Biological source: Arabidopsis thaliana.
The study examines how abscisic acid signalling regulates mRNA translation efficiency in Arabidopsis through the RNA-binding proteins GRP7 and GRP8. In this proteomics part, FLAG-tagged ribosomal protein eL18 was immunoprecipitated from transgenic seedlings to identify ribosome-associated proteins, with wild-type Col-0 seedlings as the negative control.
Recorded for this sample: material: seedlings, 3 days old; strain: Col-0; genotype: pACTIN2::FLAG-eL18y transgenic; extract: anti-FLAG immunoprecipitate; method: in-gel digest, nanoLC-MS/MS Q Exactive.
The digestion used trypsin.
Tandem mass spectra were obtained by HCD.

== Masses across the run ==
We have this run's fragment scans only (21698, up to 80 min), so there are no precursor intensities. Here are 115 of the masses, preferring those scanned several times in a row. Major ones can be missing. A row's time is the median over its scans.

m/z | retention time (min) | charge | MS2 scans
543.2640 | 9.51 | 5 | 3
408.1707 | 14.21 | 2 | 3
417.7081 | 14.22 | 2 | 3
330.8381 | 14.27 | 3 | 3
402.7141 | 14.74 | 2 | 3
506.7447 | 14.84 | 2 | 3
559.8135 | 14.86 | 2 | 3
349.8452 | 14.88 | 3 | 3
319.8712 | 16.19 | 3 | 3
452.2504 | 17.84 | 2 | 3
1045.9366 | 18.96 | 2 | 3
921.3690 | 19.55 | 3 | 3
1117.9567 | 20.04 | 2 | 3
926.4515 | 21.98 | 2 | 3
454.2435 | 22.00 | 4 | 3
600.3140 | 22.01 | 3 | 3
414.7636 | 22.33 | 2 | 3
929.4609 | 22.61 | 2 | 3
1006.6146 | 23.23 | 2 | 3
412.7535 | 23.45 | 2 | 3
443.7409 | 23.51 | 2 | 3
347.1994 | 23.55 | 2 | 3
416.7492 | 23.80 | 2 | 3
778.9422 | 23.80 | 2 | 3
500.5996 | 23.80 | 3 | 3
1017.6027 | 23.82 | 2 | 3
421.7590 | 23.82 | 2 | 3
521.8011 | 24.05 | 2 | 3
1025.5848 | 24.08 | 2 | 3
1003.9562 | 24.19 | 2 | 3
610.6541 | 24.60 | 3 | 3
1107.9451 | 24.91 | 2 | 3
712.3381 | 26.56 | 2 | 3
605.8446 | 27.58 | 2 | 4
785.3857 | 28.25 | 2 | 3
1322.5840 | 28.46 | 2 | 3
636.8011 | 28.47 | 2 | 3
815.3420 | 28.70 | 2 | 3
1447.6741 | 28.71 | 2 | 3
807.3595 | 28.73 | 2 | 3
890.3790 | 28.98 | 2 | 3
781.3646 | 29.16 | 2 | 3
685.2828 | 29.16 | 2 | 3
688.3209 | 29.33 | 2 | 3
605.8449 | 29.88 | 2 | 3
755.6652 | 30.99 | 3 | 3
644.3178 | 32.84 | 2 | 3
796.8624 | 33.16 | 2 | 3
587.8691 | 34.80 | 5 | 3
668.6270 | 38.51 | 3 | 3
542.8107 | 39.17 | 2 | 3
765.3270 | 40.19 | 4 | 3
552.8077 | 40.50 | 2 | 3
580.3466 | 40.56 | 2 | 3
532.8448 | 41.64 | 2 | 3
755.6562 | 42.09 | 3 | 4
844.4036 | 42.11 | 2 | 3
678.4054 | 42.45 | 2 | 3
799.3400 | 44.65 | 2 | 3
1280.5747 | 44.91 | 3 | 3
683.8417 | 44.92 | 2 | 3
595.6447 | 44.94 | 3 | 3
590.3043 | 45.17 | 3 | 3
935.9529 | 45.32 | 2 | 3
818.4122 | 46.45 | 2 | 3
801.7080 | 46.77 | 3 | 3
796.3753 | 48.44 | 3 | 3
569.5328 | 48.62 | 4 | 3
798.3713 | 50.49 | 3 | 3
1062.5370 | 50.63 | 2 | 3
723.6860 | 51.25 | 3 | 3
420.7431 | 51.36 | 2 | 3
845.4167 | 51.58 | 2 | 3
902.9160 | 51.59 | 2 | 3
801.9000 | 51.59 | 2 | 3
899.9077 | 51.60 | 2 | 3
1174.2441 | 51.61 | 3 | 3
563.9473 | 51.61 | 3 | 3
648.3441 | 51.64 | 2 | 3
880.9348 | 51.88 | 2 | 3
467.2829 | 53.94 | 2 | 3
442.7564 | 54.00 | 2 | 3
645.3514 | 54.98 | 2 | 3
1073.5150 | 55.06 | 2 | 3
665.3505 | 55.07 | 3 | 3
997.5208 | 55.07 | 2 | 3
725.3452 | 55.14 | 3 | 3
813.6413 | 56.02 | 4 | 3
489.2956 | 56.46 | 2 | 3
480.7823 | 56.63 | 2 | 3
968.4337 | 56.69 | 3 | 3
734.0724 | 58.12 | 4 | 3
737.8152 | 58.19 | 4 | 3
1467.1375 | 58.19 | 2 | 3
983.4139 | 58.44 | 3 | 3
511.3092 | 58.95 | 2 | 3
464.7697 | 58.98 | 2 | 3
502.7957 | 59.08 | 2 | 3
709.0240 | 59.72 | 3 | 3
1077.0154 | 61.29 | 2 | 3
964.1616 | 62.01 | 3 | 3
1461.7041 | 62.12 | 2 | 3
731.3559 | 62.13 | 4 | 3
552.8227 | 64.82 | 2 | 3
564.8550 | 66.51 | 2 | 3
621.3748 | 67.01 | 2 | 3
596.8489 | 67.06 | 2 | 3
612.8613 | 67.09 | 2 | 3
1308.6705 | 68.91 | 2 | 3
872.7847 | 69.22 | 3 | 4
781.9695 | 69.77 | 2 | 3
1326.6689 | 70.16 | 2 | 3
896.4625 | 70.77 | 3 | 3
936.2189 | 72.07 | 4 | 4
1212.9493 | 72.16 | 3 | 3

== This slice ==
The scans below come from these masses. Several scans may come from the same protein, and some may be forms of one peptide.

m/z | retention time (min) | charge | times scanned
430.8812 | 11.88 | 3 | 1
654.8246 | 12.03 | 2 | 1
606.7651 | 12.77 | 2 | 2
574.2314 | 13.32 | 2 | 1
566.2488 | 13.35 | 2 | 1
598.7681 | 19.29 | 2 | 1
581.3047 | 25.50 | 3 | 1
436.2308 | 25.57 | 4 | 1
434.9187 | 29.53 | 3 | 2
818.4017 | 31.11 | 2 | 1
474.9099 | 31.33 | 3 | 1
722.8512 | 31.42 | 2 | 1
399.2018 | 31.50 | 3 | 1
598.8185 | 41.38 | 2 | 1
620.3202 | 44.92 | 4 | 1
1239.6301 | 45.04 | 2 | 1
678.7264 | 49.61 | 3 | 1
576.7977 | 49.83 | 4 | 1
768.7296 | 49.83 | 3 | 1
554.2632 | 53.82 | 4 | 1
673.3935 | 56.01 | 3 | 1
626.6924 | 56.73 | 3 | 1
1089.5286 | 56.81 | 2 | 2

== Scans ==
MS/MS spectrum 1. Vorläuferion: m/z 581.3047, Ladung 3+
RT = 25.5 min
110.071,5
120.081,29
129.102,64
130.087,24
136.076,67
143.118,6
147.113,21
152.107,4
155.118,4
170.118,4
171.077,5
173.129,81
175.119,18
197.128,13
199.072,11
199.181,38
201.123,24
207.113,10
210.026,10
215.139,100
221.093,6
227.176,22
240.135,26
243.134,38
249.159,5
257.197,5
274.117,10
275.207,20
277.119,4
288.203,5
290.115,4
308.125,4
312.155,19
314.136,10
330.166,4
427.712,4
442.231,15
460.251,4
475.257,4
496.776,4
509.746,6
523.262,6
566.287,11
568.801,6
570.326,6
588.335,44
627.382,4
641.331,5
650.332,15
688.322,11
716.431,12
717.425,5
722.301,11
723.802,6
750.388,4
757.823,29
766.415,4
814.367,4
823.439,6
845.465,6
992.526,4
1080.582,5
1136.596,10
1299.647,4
Annotated peaks:
| m/z | ion |
|---|---|
| 147.113 | y1 +K |
| 275.207 | y2 +K |
| 588.335 | y5 +PSE |
| 716.431 | y6 +K |
| 845.465 | y7 +E |
| 496.776 | y8++ +F |
| 1136.596 | y10 +GS |
| 568.801 | y10++ |
| 1299.647 | y11 +Y |
| 650.332 | y11++ |
| 750.388 | y13++ +SI |
| 243.134 | b2 +LE |
| 330.166 | b3 +S |
| 129.102 | y1-H2O |
| 130.087 | y1-NH3 |
| 257.197 | y2-H2O |
| 570.326 | y5-H2O |
| 641.331 | y11-H2O++ |
| 312.155 | b3-H2O |
| 215.139 | a2 |
| 173.129 | int SI-CO |
| 201.123 | int SI |
| 221.093 | int YG |
| 277.119 | int FE |
| 290.115 | int YGS-H2O |
| 308.125 | int YGS |
| 314.136 | int PSE |
| 442.231 | int EKPS |
| 120.081 | immonium F |
| 136.076 | immonium Y |
Top hit: LESIYGSFEKPSEKK (near certain)
From: Large ribosomal subunit protein uL4y (RPL4D, P49691) (or a close relative)

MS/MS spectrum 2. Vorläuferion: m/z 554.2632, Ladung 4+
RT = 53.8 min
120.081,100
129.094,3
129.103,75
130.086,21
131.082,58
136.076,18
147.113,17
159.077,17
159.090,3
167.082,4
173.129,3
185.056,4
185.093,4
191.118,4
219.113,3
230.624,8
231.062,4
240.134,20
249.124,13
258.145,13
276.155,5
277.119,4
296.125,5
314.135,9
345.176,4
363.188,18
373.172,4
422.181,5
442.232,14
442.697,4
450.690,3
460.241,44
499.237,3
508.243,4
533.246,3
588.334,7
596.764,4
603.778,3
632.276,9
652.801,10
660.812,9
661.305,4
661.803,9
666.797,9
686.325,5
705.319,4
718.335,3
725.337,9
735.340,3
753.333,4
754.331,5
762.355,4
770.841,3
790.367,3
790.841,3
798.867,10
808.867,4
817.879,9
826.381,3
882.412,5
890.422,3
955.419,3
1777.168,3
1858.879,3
Annotated peaks: none made
Top hit: no peptide assigned

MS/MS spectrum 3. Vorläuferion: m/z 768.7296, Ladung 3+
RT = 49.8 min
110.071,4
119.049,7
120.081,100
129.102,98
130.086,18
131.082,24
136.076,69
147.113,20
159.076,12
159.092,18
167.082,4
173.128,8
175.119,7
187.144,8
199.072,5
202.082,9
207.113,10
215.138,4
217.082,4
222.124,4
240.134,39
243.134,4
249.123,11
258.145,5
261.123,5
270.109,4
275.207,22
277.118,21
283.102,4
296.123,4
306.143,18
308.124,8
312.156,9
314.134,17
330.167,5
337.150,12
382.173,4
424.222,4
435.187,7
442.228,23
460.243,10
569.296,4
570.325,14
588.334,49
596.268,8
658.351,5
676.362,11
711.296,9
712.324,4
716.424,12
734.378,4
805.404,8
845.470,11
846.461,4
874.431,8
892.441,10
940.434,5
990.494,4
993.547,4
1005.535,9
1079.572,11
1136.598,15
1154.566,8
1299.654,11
Relative to scan 1, this peptide measures about 562.27 Da heavier. The peaks in common include scan 1's y1, y2, y5, y6, y7, y10 and y11. Shifted by that mass: scan 1's b2 to 805.404 (b7 here), b3 to 892.441 (b8 here).
Annotated peaks:
| m/z | ion |
|---|---|
| 147.113 | y1 +K |
| 275.207 | y2 +K |
| 588.334 | y5 +PSE |
| 716.424 | y6 +K |
| 845.470 | y7 +E |
| 1079.572 | y9 +SF |
| 1136.598 | y10 +G |
| 1299.654 | y11 +Y |
| 159.076 | b2 +SA |
| 306.143 | b3 +F |
| 435.187 | b4 +E |
| 676.362 | b6 +KL |
| 805.404 | b7 +E |
| 892.441 | b8 +S |
| 1005.535 | b9 +I |
| 129.102 | y1-H2O |
| 130.086 | y1-NH3 |
| 570.325 | y5-H2O |
| 658.351 | b6-H2O |
| 874.431 | b8-H2O |
| 131.082 | a2 |
| 199.072 | int ES-H2O |
| 215.138 | int LE-CO |
| 217.082 | int ES |
| 240.134 | int EK-H2O |
| 243.134 | int LE |
| 249.123 | int FE-CO |
| 258.145 | int EK |
| 277.118 | int FE |
| 296.123 | int PSE-H2O |
| 308.124 | int YGS |
| 312.156 | int LES-H2O |
| 314.134 | int PSE |
| 330.167 | int LES |
| 442.228 | int EKPS |
| 120.081 | immonium F |
| 136.076 | immonium Y |
Top hit: SAFEKLESIYGSFEKPSEKK (near certain)
From: Large ribosomal subunit protein uL4y (RPL4D, P49691) (or a close relative)

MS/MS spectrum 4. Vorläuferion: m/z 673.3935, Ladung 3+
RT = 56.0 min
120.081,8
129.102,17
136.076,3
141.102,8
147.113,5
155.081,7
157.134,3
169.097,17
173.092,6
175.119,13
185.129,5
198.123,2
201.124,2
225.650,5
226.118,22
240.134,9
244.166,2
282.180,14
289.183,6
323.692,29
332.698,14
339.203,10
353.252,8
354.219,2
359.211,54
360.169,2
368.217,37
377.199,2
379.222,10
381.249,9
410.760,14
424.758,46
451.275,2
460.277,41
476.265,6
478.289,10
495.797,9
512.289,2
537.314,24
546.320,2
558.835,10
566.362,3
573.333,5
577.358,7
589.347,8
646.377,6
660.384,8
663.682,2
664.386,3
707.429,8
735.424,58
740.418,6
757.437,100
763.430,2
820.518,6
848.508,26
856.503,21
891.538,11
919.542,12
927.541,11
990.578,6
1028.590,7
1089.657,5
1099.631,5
Annotated peaks:
| m/z | ion |
|---|---|
| 175.119 | y1 +R |
| 377.199 | y3 +MA |
| 476.265 | y4 +V |
| 589.347 | y5 +L |
| 660.384 | y6 +A |
| 757.437 | y7 +P |
| 379.222 | y7++ |
| 856.503 | y8 +V |
| 927.541 | y9 +A |
| 1028.590 | y10 +T |
| 1099.631 | y11 +A |
| 478.289 | b4 |
| 577.358 | b5 +V |
| 289.183 | b5++ |
| 664.386 | b6 +S |
| 332.698 | b6++ |
| 735.424 | b7 +A |
| 368.217 | b7++ |
| 848.508 | b8 +I |
| 424.758 | b8++ |
| 919.542 | b9 +A |
| 460.277 | b9++ |
| 990.578 | b10 +A |
| 495.797 | b10++ |
| 546.320 | b11++ +T |
| 360.169 | y3-NH3 |
| 740.418 | y7-NH3 |
| 646.377 | b6-H2O |
| 323.692 | b6-H2O++ |
| 359.211 | b7-H2O++ |
| 451.275 | b9-H2O++ |
| 537.314 | b11-H2O++ |
| 573.333 | b12-NH3++ |
| 707.429 | a7 |
| 820.518 | a8 |
| 141.102 | int PA-CO |
| 155.081 | int AT-H2O |
| 157.134 | int AI-CO |
| 169.097 | int PA |
| 173.092 | int AT |
| 185.129 | int AI |
| 282.180 | int PAL |
| 339.203 | int AVPA |
| 381.249 | int VPAL |
| 512.289 | int PALVM |
Top hit: RHAIVSAIAATAVPALVMAR (near certain)
From: Large ribosomal subunit protein uL4y (RPL4D, P49691) (or a close relative)

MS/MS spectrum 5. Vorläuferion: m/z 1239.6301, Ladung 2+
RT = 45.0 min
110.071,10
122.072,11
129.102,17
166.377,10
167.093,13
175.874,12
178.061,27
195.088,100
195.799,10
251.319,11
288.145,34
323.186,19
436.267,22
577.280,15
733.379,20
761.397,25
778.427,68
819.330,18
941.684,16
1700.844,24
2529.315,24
Annotated peaks:
| m/z | ion |
|---|---|
| 733.379 | y7 |
| 1700.844 | y16 |
| 195.088 | b2 +GH |
| 323.186 | b3 +K |
| 436.267 | b4 +I |
| 778.427 | b7 +ENV |
| 129.102 | y1-H2O |
| 761.397 | b7-NH3 |
| 167.093 | a2 |
| 110.071 | immonium H |
Top hit: GHKIENVPEMPLVVSDSAEAVEK (toss-up)
From: Large ribosomal subunit protein uL4y (RPL4D, P49691) (or a close relative), if the peptide is right

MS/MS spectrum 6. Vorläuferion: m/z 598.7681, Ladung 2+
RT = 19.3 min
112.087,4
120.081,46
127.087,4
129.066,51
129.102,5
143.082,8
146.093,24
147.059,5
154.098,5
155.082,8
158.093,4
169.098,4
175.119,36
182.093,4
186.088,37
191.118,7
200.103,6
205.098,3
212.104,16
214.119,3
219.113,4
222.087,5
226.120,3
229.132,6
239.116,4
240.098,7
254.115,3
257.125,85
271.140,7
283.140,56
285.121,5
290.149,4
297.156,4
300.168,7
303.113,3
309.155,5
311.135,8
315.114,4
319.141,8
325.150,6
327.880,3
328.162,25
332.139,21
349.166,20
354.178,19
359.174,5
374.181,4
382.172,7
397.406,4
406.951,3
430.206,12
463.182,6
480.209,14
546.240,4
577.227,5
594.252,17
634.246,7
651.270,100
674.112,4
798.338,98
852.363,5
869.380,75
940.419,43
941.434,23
Annotated peaks:
| m/z | ion |
|---|---|
| 175.119 | y1 +R |
| 349.166 | y2 +C(pam) |
| 480.209 | y3 +M |
| 594.252 | y4 +N |
| 651.270 | y5 +G |
| 798.338 | y6 +F |
| 869.380 | y7 +A |
| 940.419 | y8 +A |
| 129.066 | b2 +AG |
| 257.125 | b3 +Q |
| 328.162 | b4 +A |
| 158.093 | y1-NH3 |
| 332.139 | y2-NH3 |
| 463.182 | y3-NH3 |
| 577.227 | y4-NH3 |
| 634.246 | y5-NH3 |
| 852.363 | y7-NH3 |
| 239.116 | b3-H2O |
| 240.098 | b3-NH3 |
| 311.135 | b4-NH3 |
| 382.172 | b5-NH3 |
| 229.132 | a3 |
| 300.168 | a4 |
| 143.082 | int AA |
| 186.088 | int GQ |
| 191.118 | int AF-CO |
| 200.103 | int QA |
| 205.098 | int FG |
| 219.113 | int AF |
| 271.140 | int QAA |
| 290.149 | int AAF |
| 303.113 | int GNM |
| 319.141 | int FGN |
| 112.087 | immonium R-NH3 |
| 120.081 | immonium F |
Top hit: AGQAAFGNMC(pam)R (very likely)
From: Large ribosomal subunit protein uL4y (RPL4D, P49691) (or a close relative)

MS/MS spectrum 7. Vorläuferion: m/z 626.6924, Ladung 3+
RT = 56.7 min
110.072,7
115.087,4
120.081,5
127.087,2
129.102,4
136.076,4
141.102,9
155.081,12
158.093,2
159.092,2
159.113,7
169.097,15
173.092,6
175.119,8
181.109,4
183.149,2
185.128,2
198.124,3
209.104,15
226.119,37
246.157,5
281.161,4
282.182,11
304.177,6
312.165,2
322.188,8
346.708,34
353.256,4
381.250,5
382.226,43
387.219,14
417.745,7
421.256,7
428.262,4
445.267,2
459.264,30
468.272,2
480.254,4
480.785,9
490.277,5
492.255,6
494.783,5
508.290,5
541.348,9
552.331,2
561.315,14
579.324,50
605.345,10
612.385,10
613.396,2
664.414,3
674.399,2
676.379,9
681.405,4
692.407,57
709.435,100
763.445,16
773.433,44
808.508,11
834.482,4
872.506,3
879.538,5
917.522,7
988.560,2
Annotated peaks:
| m/z | ion |
|---|---|
| 175.119 | y1 +R |
| 246.157 | y2 +A |
| 492.255 | y4 +VM(ox) |
| 605.345 | y5 +L |
| 676.379 | y6 +A |
| 773.433 | y7 +P |
| 387.219 | y7++ |
| 872.506 | y8 +V |
| 209.104 | b2 +HA |
| 322.188 | b3 +I |
| 421.256 | b4 +V |
| 508.290 | b5 +S |
| 579.324 | b6 +A |
| 692.407 | b7 +I |
| 346.708 | b7++ |
| 763.445 | b8 +A |
| 382.226 | b8++ |
| 834.482 | b9 +A |
| 417.745 | b9++ |
| 468.272 | b10++ +T |
| 158.093 | y1-NH3 |
| 428.262 | y4-CH4SO |
| 541.348 | y5-CH4SO |
| 612.385 | y6-CH4SO |
| 709.435 | y7-CH4SO |
| 808.508 | y8-CH4SO |
| 879.538 | y9-CH4SO |
| 304.177 | b3-H2O |
| 490.277 | b5-H2O |
| 561.315 | b6-H2O |
| 281.161 | b6-H2O++ |
| 674.399 | b7-H2O |
| 917.522 | b10-H2O |
| 459.264 | b10-H2O++ |
| 988.560 | b11-H2O |
| 494.783 | b11-H2O++ |
| 181.109 | a2 |
| 664.414 | a7 |
| 141.102 | int PA-CO |
| 155.081 | int AT-H2O |
| 169.097 | int PA |
| 173.092 | int AT |
| 185.128 | int AI |
| 282.182 | int PAL |
| 381.250 | int VPAL |
| 110.072 | immonium H |
Top hit: HAIVSAIAATAVPALVM(ox)AR (near certain)
From: Large ribosomal subunit protein uL4y (RPL4D, P49691) (or a close relative)

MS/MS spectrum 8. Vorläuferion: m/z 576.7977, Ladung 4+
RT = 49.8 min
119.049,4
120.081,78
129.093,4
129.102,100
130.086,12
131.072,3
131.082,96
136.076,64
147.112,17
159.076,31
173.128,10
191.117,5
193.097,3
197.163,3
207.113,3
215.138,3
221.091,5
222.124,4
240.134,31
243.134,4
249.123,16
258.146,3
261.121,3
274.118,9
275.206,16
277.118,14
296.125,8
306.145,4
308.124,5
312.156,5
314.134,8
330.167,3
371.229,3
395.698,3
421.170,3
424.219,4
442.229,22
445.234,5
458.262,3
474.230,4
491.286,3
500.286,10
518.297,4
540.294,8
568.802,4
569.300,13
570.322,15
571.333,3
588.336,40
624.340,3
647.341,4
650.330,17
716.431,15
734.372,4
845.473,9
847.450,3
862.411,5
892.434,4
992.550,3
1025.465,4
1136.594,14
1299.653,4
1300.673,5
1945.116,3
The same neutral mass as scan 3, at another charge and at about the same time. The peaks in common include scan 3's b8, y1, y2, y5, y6, y7, y10 and y11.
Annotated peaks:
| m/z | ion |
|---|---|
| 147.112 | y1 +K |
| 275.206 | y2 +K |
| 491.286 | y4 +SE |
| 588.336 | y5 +P |
| 716.431 | y6 +K |
| 845.473 | y7 +E |
| 992.550 | y8 +F |
| 540.294 | y9++ +S |
| 1136.594 | y10 +G |
| 568.802 | y10++ |
| 1299.653 | y11 +Y |
| 650.330 | y11++ |
| 159.076 | b2 +SA |
| 306.145 | b3 +F |
| 892.434 | b8 |
| 129.102 | y1-H2O |
| 130.086 | y1-NH3 |
| 570.322 | y5-H2O |
| 131.082 | a2 |
| 193.097 | int YG-CO |
| 215.138 | int LE-CO |
| 221.091 | int YG |
| 240.134 | int EK-H2O |
| 243.134 | int LE |
| 249.123 | int FE-CO |
| 258.146 | int EK |
| 277.118 | int FE |
| 296.125 | int PSE-H2O |
| 308.124 | int YGS |
| 312.156 | int LES-H2O |
| 314.134 | int PSE |
| 330.167 | int LES |
| 371.229 | int EKL |
| 421.170 | int GSFE |
| 442.229 | int EKPS |
| 458.262 | int KLES |
| 518.297 | int FEKL |
| 120.081 | immonium F |
| 136.076 | immonium Y |
Top hit: SAFEKLESIYGSFEKPSEKK (near certain)
From: Large ribosomal subunit protein uL4y (RPL4D, P49691) (or a close relative)

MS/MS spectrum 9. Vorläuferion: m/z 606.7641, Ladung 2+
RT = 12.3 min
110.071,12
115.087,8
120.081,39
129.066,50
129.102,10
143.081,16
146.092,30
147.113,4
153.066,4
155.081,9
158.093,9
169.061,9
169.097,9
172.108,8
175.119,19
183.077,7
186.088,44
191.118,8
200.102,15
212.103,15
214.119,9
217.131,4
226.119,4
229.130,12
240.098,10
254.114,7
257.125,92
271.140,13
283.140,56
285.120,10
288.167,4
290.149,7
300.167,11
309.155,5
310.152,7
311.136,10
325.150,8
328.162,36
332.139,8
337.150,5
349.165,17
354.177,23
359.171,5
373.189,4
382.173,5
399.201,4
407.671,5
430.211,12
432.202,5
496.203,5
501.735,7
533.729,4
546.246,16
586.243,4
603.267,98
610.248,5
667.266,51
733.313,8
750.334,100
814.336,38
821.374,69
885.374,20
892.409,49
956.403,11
Relative to scan 6, the neutral mass is about 15.99 Da heavier. Recurring here: that scan's b2, b3, b4, y1 and y2. Shifted by that mass: scan 6's y3 to 496.203, y4 to 610.248, y5 to 667.266, y6 to 814.336, y7 to 885.374.
Annotated peaks:
| m/z | ion |
|---|---|
| 175.119 | y1 +R |
| 349.165 | y2 +C(pam) |
| 496.203 | y3 +M(ox) |
| 610.248 | y4 +N |
| 667.266 | y5 +G |
| 814.336 | y6 +F |
| 407.671 | y6++ |
| 885.374 | y7 +A |
| 956.403 | y8 +A |
| 129.066 | b2 +AG |
| 257.125 | b3 +Q |
| 328.162 | b4 +A |
| 399.201 | b5 +A |
| 158.093 | y1-NH3 |
| 332.139 | y2-NH3 |
| 432.202 | y3-CH4SO |
| 546.246 | y4-CH4SO |
| 603.267 | y5-CH4SO |
| 750.334 | y6-CH4SO |
| 821.374 | y7-CH4SO |
| 892.409 | y8-CH4SO |
| 240.098 | b3-NH3 |
| 310.152 | b4-H2O |
| 311.136 | b4-NH3 |
| 382.173 | b5-NH3 |
| 229.130 | a3 |
| 300.167 | a4 |
| 271.140 | int QAA |
| 290.149 | int AAF |
| 120.081 | immonium F |
Top hit: AGQAAFGNM(ox)C(pam)R (very likely)
From: Large ribosomal subunit protein uL4y (RPL4D, P49691) (or a close relative)

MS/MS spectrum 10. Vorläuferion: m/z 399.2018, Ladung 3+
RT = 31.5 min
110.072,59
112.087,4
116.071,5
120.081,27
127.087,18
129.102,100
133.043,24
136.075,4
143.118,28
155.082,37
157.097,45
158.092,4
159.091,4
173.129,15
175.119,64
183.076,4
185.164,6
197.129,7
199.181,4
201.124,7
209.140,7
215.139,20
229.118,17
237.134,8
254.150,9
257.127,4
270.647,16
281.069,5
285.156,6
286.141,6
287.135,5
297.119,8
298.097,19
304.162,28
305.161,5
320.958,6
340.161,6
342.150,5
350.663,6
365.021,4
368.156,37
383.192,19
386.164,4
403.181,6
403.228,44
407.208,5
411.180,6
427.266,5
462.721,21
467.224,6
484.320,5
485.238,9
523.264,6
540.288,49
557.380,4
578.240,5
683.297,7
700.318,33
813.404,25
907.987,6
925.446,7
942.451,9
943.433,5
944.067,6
Annotated peaks:
| m/z | ion |
|---|---|
| 175.119 | y1 +R |
| 304.162 | y2 +E |
| 403.228 | y3 +V |
| 540.288 | y4 +H |
| 270.647 | y4++ |
| 700.318 | y5 +C(cam) |
| 350.663 | y5++ |
| 813.404 | y6 +L |
| 407.208 | y6++ |
| 942.451 | y7 +E |
| 155.082 | b2 +PG |
| 254.150 | b3 +V |
| 383.192 | b4 +E |
| 158.092 | y1-NH3 |
| 287.135 | y2-NH3 |
| 523.264 | y4-NH3 |
| 683.297 | y5-NH3 |
| 342.150 | y5-NH3++ |
| 462.721 | y7-H2O++ |
| 127.087 | a2 |
| 129.102 | int GV-CO |
| 157.097 | int GV |
| 201.124 | int VE-CO |
| 209.140 | int HV-CO |
| 229.118 | int VE |
| 237.134 | int HV |
| 286.141 | int GVE |
| 298.097 | int C(cam)H |
| 411.180 | int LC(cam)H |
| 110.072 | immonium H |
| 112.087 | immonium R-NH3 |
| 133.043 | immonium C(cam) |
Top hit: PGVELC(cam)HVER (near certain)
From: Large ribosomal subunit protein uL4y (RPL4D, P49691) (or a close relative)

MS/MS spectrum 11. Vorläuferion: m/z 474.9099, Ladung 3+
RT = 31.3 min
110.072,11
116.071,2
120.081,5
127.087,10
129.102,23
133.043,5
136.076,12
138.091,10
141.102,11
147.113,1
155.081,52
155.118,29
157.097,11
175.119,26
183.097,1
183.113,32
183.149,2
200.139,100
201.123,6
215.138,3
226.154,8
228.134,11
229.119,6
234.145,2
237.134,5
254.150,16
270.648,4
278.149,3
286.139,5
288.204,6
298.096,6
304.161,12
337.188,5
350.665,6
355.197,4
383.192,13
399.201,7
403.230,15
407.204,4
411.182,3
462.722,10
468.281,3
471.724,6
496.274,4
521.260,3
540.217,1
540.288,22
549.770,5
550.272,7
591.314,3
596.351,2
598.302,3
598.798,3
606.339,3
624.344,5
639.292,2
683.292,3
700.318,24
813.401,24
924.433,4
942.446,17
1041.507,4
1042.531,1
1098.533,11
Against scan 10, the neutral mass is about 227.12 Da heavier. Shared peaks include that scan's y3, y4, y4++, y5, y5++, y6, y6++ and y7.
Annotated peaks:
| m/z | ion |
|---|---|
| 175.119 | y1 +R |
| 304.161 | y2 +E |
| 403.230 | y3 +V |
| 540.288 | y4 +H |
| 270.648 | y4++ |
| 700.318 | y5 +C(cam) |
| 350.665 | y5++ |
| 813.401 | y6 +L |
| 407.204 | y6++ |
| 942.446 | y7 +E |
| 471.724 | y7++ |
| 1041.507 | y8 +V |
| 521.260 | y8++ |
| 1098.533 | y9 +G |
| 549.770 | y9++ |
| 598.302 | y10++ +P |
| 399.201 | y10+++ |
| 228.134 | b2 +NL |
| 683.292 | y5-NH3 |
| 924.433 | y7-H2O |
| 462.722 | y7-H2O++ |
| 200.139 | a2 |
| 127.087 | int PG-CO |
| 129.102 | int GV-CO |
| 155.081 | int PG |
| 157.097 | int GV |
| 201.123 | int VE-CO |
| 229.119 | int VE |
| 237.134 | int HV |
| 254.150 | int PGV |
| 286.139 | int GVE |
| 298.096 | int C(cam)H |
| 383.192 | int PGVE |
| 411.182 | int LC(cam)H |
| 496.274 | int PGVEL |
| 110.072 | immonium H |
| 133.043 | immonium C(cam) |
| 550.272 | y9++ isotope |
| 598.798 | y10++ isotope |
Top hit: NLPGVELC(cam)HVER (near certain)
From: Large ribosomal subunit protein uL4y (RPL4D, P49691) (or a close relative)

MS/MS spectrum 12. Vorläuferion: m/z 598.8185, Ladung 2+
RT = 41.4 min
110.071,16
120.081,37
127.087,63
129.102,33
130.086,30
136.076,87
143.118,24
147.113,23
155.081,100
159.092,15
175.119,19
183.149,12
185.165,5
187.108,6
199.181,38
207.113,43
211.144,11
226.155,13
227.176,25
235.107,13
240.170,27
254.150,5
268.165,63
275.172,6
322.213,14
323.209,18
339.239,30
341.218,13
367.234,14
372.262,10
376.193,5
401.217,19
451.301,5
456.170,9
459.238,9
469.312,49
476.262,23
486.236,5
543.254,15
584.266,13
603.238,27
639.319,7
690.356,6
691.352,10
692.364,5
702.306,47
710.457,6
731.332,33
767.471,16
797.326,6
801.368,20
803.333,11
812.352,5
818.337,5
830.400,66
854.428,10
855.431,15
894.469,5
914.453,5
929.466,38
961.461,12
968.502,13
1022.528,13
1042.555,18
Annotated peaks:
| m/z | ion |
|---|---|
| 147.113 | y1 +K |
| 275.172 | y3 +GA |
| 584.266 | y6 +GTE(na) |
| 731.332 | y7 +F |
| 830.400 | y8 +V |
| 929.466 | y9 +V |
| 1042.555 | y10 +L |
| 155.081 | b2 +GP |
| 268.165 | b3 +L |
| 367.234 | b4 +V |
| 129.102 | y1-H2O |
| 130.086 | y1-NH3 |
| 127.087 | a2 |
| 240.170 | a3 |
| 339.239 | a4 |
| 120.081 | immonium F |
Top hit: GPLVVFGTEGAK plus a sodium ion in place of a proton (+21.982 Da), site not determined (very likely)
From: Large ribosomal subunit protein uL4y (RPL4D, P49691)

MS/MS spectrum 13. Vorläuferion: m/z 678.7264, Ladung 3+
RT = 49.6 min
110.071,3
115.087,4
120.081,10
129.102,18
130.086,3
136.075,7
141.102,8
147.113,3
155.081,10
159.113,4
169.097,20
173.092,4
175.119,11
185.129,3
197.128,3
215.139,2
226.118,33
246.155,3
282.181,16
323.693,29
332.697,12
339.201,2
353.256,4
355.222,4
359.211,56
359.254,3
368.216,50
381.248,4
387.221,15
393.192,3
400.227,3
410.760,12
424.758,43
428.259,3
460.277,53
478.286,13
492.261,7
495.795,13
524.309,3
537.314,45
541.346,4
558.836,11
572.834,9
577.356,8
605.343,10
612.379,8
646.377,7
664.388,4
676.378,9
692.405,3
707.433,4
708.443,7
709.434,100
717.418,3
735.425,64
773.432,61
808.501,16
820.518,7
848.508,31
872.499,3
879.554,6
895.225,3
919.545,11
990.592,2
Compared with scan 4, the neutral mass is about 16.00 Da heavier. Recurring here: scan 4's b7, b7++, b8, b8++, b9, b9++, b10++ and y1. Shifted by that mass: that scan's y3 to 393.192, y4 to 492.261, y5 to 605.343, y6 to 676.378, y7 to 773.432.
Annotated peaks:
| m/z | ion |
|---|---|
| 175.119 | y1 +R |
| 246.155 | y2 +A |
| 393.192 | y3 +M(ox) |
| 492.261 | y4 +V |
| 605.343 | y5 +L |
| 676.378 | y6 +A |
| 773.432 | y7 +P |
| 387.221 | y7++ |
| 872.499 | y8 +V |
| 478.286 | b4 |
| 577.356 | b5 +V |
| 664.388 | b6 +S |
| 332.697 | b6++ |
| 735.425 | b7 +A |
| 368.216 | b7++ |
| 848.508 | b8 +I |
| 424.758 | b8++ |
| 919.545 | b9 +A |
| 460.277 | b9++ |
| 495.795 | b10++ +A |
| 428.259 | y4-CH4SO |
| 541.346 | y5-CH4SO |
| 612.379 | y6-CH4SO |
| 709.434 | y7-CH4SO |
| 355.222 | y7-CH4SO++ |
| 808.501 | y8-CH4SO |
| 646.377 | b6-H2O |
| 323.693 | b6-H2O++ |
| 717.418 | b7-H2O |
| 359.211 | b7-H2O++ |
| 537.314 | b11-H2O++ |
| 572.834 | b12-H2O++ |
| 707.433 | a7 |
| 820.518 | a8 |
| 141.102 | int PA-CO |
| 155.081 | int AT-H2O |
| 169.097 | int PA |
| 173.092 | int AT |
| 185.129 | int AI |
| 197.128 | int VP |
| 282.181 | int PAL |
| 339.201 | int AVPA |
| 381.248 | int VPAL |
| 110.071 | immonium H |
Top hit: RHAIVSAIAATAVPALVM(ox)AR (near certain)
From: Large ribosomal subunit protein uL4y (RPL4D, P49691) (or a close relative)

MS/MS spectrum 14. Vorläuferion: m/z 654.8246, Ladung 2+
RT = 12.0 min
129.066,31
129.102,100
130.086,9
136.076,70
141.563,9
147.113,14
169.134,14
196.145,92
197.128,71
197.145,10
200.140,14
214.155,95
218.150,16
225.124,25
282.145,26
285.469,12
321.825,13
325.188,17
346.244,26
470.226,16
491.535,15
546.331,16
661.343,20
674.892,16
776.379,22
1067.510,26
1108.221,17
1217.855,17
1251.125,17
Annotated peaks:
| m/z | ion |
|---|---|
| 147.113 | y1 +K |
| 218.150 | y2 +A |
| 346.244 | y3 +K |
| 546.331 | y5 +AE |
| 776.379 | y7 +DD |
| 470.226 | y8++ +Y |
| 1067.510 | y10 +GA |
| 129.102 | y1-H2O |
| 130.086 | y1-NH3 |
| 200.140 | y2-H2O |
| 225.124 | b2-NH3 |
| 282.145 | b3-NH3 |
| 214.155 | a2 |
| 129.066 | int GA |
| 136.076 | immonium Y |
Top hit: QIGAYDDAEKAK (near certain)
From: Large ribosomal subunit protein uL4y (RPL4D, P49691) (or a close relative)

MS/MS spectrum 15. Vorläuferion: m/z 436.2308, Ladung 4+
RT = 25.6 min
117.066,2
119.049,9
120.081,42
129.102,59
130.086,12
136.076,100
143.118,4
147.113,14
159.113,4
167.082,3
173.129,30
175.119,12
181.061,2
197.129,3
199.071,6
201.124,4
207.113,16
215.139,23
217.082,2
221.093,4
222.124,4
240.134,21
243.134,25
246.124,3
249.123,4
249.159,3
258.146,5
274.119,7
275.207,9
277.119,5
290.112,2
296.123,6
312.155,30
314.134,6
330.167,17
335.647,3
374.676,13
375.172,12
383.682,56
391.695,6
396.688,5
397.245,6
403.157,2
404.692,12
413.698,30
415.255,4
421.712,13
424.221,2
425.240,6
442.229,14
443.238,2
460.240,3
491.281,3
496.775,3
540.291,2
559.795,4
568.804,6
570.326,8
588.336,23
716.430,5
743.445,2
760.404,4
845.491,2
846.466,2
Same neutral mass as scan 1, at another charge and at about the same time. The peaks in common include scan 1's b2, b3, y1, y2, y5, y6, y8++ and y10++.
Annotated peaks:
| m/z | ion |
|---|---|
| 147.113 | y1 +K |
| 275.207 | y2 +K |
| 491.281 | y4 +SE |
| 588.336 | y5 +P |
| 716.430 | y6 +K |
| 496.775 | y8++ +FE |
| 540.291 | y9++ +S |
| 568.804 | y10++ +G |
| 243.134 | b2 +LE |
| 330.167 | b3 +S |
| 129.102 | y1-H2O |
| 130.086 | y1-NH3 |
| 570.326 | y5-H2O |
| 559.795 | y10-H2O++ |
| 312.155 | b3-H2O |
| 425.240 | b4-H2O |
| 215.139 | a2 |
| 173.129 | int SI-CO |
| 199.071 | int ES-H2O |
| 201.124 | int SI |
| 217.082 | int ES |
| 221.093 | int YG |
| 240.134 | int EK-H2O |
| 249.123 | int FE-CO |
| 258.146 | int EK |
| 277.119 | int FE |
| 296.123 | int PSE-H2O |
| 314.134 | int PSE |
| 442.229 | int EKPS |
| 120.081 | immonium F |
| 136.076 | immonium Y |
Top hit: LESIYGSFEKPSEKK (near certain)
From: Large ribosomal subunit protein uL4y (RPL4D, P49691) (or a close relative)

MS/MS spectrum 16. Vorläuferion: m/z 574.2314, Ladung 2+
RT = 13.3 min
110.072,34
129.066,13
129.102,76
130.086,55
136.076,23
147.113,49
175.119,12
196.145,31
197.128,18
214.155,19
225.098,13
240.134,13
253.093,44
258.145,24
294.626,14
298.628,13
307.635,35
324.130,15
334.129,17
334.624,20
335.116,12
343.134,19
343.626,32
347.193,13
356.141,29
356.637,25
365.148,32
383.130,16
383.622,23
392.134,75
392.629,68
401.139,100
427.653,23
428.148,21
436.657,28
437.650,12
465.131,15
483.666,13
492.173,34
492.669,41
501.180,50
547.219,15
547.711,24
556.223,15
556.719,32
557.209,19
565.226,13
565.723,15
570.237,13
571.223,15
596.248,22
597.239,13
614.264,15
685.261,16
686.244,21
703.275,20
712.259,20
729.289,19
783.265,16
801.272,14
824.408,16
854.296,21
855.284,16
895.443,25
Annotated peaks: none made
Top hit: unknown

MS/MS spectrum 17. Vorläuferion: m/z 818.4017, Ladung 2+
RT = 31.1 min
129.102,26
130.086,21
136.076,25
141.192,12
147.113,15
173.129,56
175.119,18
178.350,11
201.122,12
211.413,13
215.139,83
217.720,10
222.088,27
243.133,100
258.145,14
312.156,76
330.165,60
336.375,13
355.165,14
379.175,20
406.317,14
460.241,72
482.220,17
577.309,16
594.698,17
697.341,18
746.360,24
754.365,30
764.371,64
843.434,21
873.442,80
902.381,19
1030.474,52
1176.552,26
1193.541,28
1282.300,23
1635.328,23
Annotated peaks:
| m/z | ion |
|---|---|
| 147.113 | y1 +K |
| 460.241 | y4 +PSE |
| 1030.474 | y9 |
| 1193.541 | y10 +Y |
| 697.341 | y12++ +SI |
| 243.133 | b2 +LE |
| 330.165 | b3 +S |
| 1176.552 | b10 |
| 129.102 | y1-H2O |
| 130.086 | y1-NH3 |
| 258.145 | y2-H2O |
| 312.156 | b3-H2O |
| 215.139 | a2 |
| 173.129 | int SI-CO |
| 201.122 | int SI |
| 136.076 | immonium Y |
Top hit: LESIYGSFEKPSEK with a sodium ion in place of a proton (+21.982 Da) (unlocalised) (toss-up)
From: Large ribosomal subunit protein uL4y (RPL4D, P49691) (or a close relative), if the peptide is right

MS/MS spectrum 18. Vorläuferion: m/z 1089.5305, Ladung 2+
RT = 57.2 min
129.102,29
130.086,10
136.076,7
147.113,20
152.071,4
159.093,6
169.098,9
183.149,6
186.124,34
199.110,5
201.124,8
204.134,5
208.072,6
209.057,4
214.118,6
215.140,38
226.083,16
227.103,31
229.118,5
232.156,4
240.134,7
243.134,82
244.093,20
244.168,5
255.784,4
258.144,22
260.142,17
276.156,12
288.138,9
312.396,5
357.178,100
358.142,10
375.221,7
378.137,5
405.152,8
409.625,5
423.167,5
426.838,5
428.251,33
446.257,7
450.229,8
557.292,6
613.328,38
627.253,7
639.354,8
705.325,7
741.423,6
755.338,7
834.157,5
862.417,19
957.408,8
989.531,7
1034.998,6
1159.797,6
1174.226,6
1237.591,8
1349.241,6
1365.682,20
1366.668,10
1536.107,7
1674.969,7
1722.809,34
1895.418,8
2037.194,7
Annotated peaks:
| m/z | ion |
|---|---|
| 147.113 | y1 +K |
| 276.156 | y2 +E |
| 375.221 | y3 +V |
| 446.257 | y4 +A |
| 957.408 | y9 |
| 1365.682 | y13 |
| 1722.809 | y16 +PEM |
| 243.134 | b2 +IE |
| 357.178 | b3 +N |
| 129.102 | y1-H2O |
| 130.086 | y1-NH3 |
| 258.144 | y2-H2O |
| 428.251 | y4-H2O |
| 557.292 | y5-H2O |
| 215.140 | a2 |
| 186.124 | int NV-CO |
| 201.124 | int VE-CO |
| 214.118 | int NV |
| 226.083 | int EN-H2O |
| 227.103 | int PE |
| 229.118 | int VE |
| 244.093 | int EN |
| 358.142 | int PEM |
Top hit: IENVPEMPLVVSDSAEAVEK with a sodium ion in place of a proton (+21.982 Da); the site is not settled (toss-up)
From: Large ribosomal subunit protein uL4y (RPL4D, P49691) (or a close relative), if the peptide is right

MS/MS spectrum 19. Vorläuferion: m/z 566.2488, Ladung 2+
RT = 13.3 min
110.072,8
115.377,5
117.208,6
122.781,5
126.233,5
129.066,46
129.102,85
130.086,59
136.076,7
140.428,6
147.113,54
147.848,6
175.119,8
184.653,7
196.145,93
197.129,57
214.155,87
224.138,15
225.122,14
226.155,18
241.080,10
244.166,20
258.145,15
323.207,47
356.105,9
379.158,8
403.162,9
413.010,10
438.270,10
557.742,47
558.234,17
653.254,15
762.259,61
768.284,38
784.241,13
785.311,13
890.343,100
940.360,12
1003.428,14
Annotated peaks:
| m/z | ion |
|---|---|
| 147.113 | y1 +K |
| 890.343 | y8 |
| 1003.428 | y9 +I |
| 785.311 | b7 |
| 129.102 | y1-H2O |
| 130.086 | y1-NH3 |
| 258.145 | y2-H2O |
| 224.138 | b2-H2O |
| 225.122 | b2-NH3 |
| 653.254 | b6-NH3 |
| 768.284 | b7-NH3 |
| 214.155 | a2 |
| 557.742 | prec-NH3++ |
| 129.066 | int GA |
| 136.076 | immonium Y |
Top hit: QIGAYDDAEK with a sodium ion in place of a proton (+21.982 Da) (unlocalised) (toss-up)
From: Large ribosomal subunit protein uL4y (RPL4D, P49691) (or a close relative), if the peptide is right

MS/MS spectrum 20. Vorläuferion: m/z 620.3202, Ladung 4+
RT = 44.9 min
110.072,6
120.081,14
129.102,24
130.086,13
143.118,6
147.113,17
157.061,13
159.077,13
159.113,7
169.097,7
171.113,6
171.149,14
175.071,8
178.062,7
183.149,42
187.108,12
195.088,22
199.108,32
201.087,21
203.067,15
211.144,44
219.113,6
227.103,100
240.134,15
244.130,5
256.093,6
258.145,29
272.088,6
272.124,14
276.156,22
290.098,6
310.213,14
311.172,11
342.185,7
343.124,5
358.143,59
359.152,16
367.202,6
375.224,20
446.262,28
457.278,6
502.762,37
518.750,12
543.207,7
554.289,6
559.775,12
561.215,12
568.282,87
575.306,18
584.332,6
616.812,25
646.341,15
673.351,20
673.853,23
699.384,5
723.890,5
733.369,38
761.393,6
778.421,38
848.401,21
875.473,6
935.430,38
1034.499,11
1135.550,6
Annotated peaks:
| m/z | ion |
|---|---|
| 147.113 | y1 +K |
| 276.156 | y2 +E |
| 375.224 | y3 +V |
| 446.262 | y4 +A |
| 575.306 | y5 +E |
| 646.341 | y6 +A |
| 733.369 | y7 +S |
| 848.401 | y8 +D |
| 935.430 | y9 +S |
| 1034.499 | y10 +V |
| 195.088 | b2 +GH |
| 778.421 | b7 |
| 875.473 | b8 +P |
| 502.762 | b9++ +E |
| 1135.550 | b10 +M |
| 568.282 | b10++ |
| 616.812 | b11++ +P |
| 673.351 | b12++ +L |
| 129.102 | y1-H2O |
| 130.086 | y1-NH3 |
| 258.145 | y2-H2O |
| 761.393 | b7-NH3 |
| 559.775 | b10-NH3++ |
| 143.118 | int AV-CO |
| 159.077 | int SA |
| 159.113 | int VS-CO |
| 169.097 | int VS-H2O |
| 171.113 | int AV |
| 175.071 | int SD-CO |
| 183.149 | int PL-CO |
| 187.108 | int VS |
| 199.108 | int PE-CO |
| 201.087 | int AE |
| 203.067 | int SD |
| 211.144 | int PL |
| 227.103 | int PE |
| 272.088 | int SDS-H2O |
| 272.124 | int AEA |
| 290.098 | int SDS |
| 310.213 | int PLV |
| 311.172 | int NVP |
| 342.185 | int MPL |
| 358.143 | int PEM |
| 110.072 | immonium H |
| 673.853 | b12++ isotope |
Top hit: GHKIENVPEMPLVVSDSAEAVEK (near certain)
From: Large ribosomal subunit protein uL4y (RPL4D, P49691) (or a close relative)

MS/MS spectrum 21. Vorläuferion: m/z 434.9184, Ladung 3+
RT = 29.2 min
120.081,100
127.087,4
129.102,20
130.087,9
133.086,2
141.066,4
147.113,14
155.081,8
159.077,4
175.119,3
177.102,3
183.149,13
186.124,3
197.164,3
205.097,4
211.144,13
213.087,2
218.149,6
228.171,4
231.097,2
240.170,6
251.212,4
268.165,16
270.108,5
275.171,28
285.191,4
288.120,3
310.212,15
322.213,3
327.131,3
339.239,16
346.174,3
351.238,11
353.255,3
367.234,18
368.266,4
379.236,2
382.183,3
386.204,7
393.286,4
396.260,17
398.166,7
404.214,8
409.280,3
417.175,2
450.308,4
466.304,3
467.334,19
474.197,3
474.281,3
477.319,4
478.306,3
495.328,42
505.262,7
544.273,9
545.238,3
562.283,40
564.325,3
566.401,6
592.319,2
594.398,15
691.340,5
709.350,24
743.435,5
Annotated peaks:
| m/z | ion |
|---|---|
| 147.113 | y1 +K |
| 218.149 | y2 +A |
| 275.171 | y3 +G |
| 404.214 | y4 +E |
| 505.262 | y5 +T |
| 562.283 | y6 +G |
| 709.350 | y7 +F |
| 186.124 | b2 +KG |
| 396.260 | b4 +PL |
| 495.328 | b5 +V |
| 594.398 | b6 +V |
| 129.102 | y1-H2O |
| 130.087 | y1-NH3 |
| 386.204 | y4-H2O |
| 544.273 | y6-H2O |
| 691.340 | y7-H2O |
| 346.174 | y7-H2O++ |
| 133.086 | b3-H2O++ |
| 379.236 | b4-NH3 |
| 477.319 | b5-H2O |
| 478.306 | b5-NH3 |
| 368.266 | a4 |
| 467.334 | a5 |
| 566.401 | a6 |
| 127.087 | int GP-CO |
| 141.066 | int GT-H2O |
| 155.081 | int GP |
| 159.077 | int GT |
| 177.102 | int FG-CO |
| 183.149 | int PL-CO |
| 205.097 | int FG |
| 211.144 | int PL |
| 213.087 | int TE-H2O |
| 231.097 | int TE |
| 268.165 | int GPL |
| 270.108 | int GTE-H2O |
| 288.120 | int GTE |
| 310.212 | int PLV |
| 367.234 | int GPLV |
| 409.280 | int PLVV |
| 120.081 | immonium F |
Top hit: KGPLVVFGTEGAK (near certain)
From: Large ribosomal subunit protein uL4y (RPL4D, P49691)

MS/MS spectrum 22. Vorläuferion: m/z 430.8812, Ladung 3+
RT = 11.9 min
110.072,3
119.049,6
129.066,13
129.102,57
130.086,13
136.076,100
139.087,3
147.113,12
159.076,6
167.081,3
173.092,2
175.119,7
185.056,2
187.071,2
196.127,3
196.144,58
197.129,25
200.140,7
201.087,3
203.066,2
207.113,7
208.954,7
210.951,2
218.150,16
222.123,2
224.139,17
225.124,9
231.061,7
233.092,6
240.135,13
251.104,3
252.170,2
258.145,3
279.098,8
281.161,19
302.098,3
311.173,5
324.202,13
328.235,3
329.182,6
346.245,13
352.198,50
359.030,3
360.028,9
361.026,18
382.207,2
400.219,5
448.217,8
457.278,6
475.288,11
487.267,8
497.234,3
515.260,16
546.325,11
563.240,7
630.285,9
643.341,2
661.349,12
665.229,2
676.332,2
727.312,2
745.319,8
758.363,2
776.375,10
Against scan 14, this peptide measures about 18.01 Da lighter. The peaks in common include that scan's y1, y2, y3 and y5. Shifted by that mass: scan 14's y7 to 758.363.
Annotated peaks:
| m/z | ion |
|---|---|
| 147.113 | y1 +K |
| 218.150 | y2 +A |
| 346.245 | y3 +K |
| 475.288 | y4 +E |
| 546.325 | y5 +A |
| 661.349 | y6 +D |
| 758.363 | y7 +D(-h2o) |
| 630.285 | b6 |
| 745.319 | b7 +D |
| 129.102 | y1-H2O |
| 130.086 | y1-NH3 |
| 200.140 | y2-H2O |
| 328.235 | y3-H2O |
| 457.278 | y4-H2O |
| 643.341 | y6-H2O |
| 224.139 | b2-H2O |
| 225.124 | b2-NH3 |
| 281.161 | b3-H2O |
| 352.198 | b4-H2O |
| 515.260 | b5-H2O |
| 727.312 | b7-H2O |
| 129.066 | int GA |
| 159.076 | int DA-CO |
| 173.092 | int AE-CO |
| 187.071 | int DA |
| 201.087 | int AE |
| 240.135 | int EK-H2O |
| 258.145 | int EK |
| 311.173 | int AEK-H2O |
| 329.182 | int AEK |
| 400.219 | int AEKA |
| 136.076 | immonium Y |
Top hit: QIGAYD(-h2o)DAEKAK (toss-up); else QIGAYDD(-h2o)AEKAK (long shot)
From: Large ribosomal subunit protein uL4y (RPL4D, P49691) (or a close relative), if the peptide is right

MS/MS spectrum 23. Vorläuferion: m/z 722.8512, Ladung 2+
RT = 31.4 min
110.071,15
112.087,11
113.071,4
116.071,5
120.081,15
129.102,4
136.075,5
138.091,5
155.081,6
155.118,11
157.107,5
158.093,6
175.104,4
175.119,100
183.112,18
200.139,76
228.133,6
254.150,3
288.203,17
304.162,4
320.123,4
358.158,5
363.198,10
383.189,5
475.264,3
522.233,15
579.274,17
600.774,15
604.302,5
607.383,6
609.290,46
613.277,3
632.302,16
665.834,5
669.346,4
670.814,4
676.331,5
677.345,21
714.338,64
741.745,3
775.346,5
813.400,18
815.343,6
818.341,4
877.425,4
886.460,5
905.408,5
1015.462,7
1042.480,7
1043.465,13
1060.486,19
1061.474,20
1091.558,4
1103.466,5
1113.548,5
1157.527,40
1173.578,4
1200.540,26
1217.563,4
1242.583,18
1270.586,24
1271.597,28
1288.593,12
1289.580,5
Relative to scan 11, this peptide measures about 21.98 Da heavier. The peaks in common include that scan's b2, y1, y2 and y6. Shifted by that mass, divided by the ion's charge: that scan's y10++ to 609.290.
Annotated peaks:
| m/z | ion |
|---|---|
| 175.119 | y1 +R |
| 304.162 | y2 +E |
| 813.400 | y6 |
| 1217.563 | y10 |
| 609.290 | y10++ |
| 665.834 | y11++ +L |
| 228.133 | b2 +NL |
| 632.302 | b6 |
| 905.408 | b8 +LC(cam) |
| 1042.480 | b9 +H |
| 1270.586 | b11 +VE |
| 157.107 | y1-H2O |
| 158.093 | y1-NH3 |
| 1200.540 | y10-NH3 |
| 600.774 | y10-NH3++ |
| 200.139 | a2 |
| 877.425 | a8 |
| 1242.583 | a11 |
| 714.338 | prec-NH3++ |
| 155.081 | int PG |
| 254.150 | int PGV |
| 110.071 | immonium H |
| 112.087 | immonium R-NH3 |
| 1271.597 | b11 isotope |
Top hit: NLPGVELC(cam)HVER, carrying a sodium ion in place of a proton (+21.982 Da) at an undetermined site (very likely)
From: Large ribosomal subunit protein uL4y (RPL4D, P49691) (or a close relative)

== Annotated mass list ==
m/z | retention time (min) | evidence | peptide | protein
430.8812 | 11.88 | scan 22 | QIGAYD(-h2o)DAEKAK (uncertain) | RPL4D (or a close relative), if the peptide is right
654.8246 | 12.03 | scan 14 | QIGAYDDAEKAK | RPL4D (or a close relative)
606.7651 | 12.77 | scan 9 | AGQAAFGNM(ox)C(pam)R | RPL4D (or a close relative)
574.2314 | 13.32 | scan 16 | no label | -
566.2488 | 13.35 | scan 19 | QIGAYDDAEK, carrying a sodium ion in place of a proton (+21.982 Da) at an undetermined site (only a guess) | RPL4D (or a close relative), if the peptide is right
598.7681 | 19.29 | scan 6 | AGQAAFGNMC(pam)R | RPL4D (or a close relative)
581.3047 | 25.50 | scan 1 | LESIYGSFEKPSEKK | RPL4D (or a close relative)
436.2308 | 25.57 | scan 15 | LESIYGSFEKPSEKK | RPL4D (or a close relative)
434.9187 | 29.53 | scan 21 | KGPLVVFGTEGAK | RPL4D
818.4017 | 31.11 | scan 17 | LESIYGSFEKPSEK with a sodium ion in place of a proton (+21.982 Da) (unlocalised) (only a guess) | RPL4D (or a close relative), if the peptide is right
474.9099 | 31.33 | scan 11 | NLPGVELC(cam)HVER | RPL4D (or a close relative)
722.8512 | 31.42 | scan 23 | NLPGVELC(cam)HVER with a sodium ion in place of a proton (+21.982 Da) (unlocalised) | RPL4D (or a close relative)
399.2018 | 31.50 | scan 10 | PGVELC(cam)HVER | RPL4D (or a close relative)
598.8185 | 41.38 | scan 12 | GPLVVFGTEGAK plus a sodium ion in place of a proton (+21.982 Da), site not determined | RPL4D
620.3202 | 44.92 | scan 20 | GHKIENVPEMPLVVSDSAEAVEK | RPL4D (or a close relative)
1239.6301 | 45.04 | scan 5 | GHKIENVPEMPLVVSDSAEAVEK (uncertain) | RPL4D (or a close relative), if the peptide is right
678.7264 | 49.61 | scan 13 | RHAIVSAIAATAVPALVM(ox)AR | RPL4D (or a close relative)
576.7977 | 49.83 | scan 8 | SAFEKLESIYGSFEKPSEKK | RPL4D (or a close relative)
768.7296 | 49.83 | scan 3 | SAFEKLESIYGSFEKPSEKK | RPL4D (or a close relative)
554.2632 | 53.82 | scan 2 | no label | -
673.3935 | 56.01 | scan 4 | RHAIVSAIAATAVPALVMAR | RPL4D (or a close relative)
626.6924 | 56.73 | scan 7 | HAIVSAIAATAVPALVM(ox)AR | RPL4D (or a close relative)
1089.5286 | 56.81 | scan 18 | IENVPEMPLVVSDSAEAVEK with a sodium ion in place of a proton (+21.982 Da); the site is not settled (only a guess) | RPL4D (or a close relative), if the peptide is right

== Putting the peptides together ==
- Scans 1, 3, 4, 6, 7, 8, 9, 10, 11, 12, 13, 14, 15, 20, 21 and 23: 11 peptides of Large ribosomal subunit protein uL4y (RPL4D, P49691). These scans cover residues 93-103, 127-169, 179-190, 211-223, 230-241 and 262-281 of its 407 residues. 9 of the peptides could also come from a close relative. Scans 5, 17, 18, 19 and 22 may belong here too.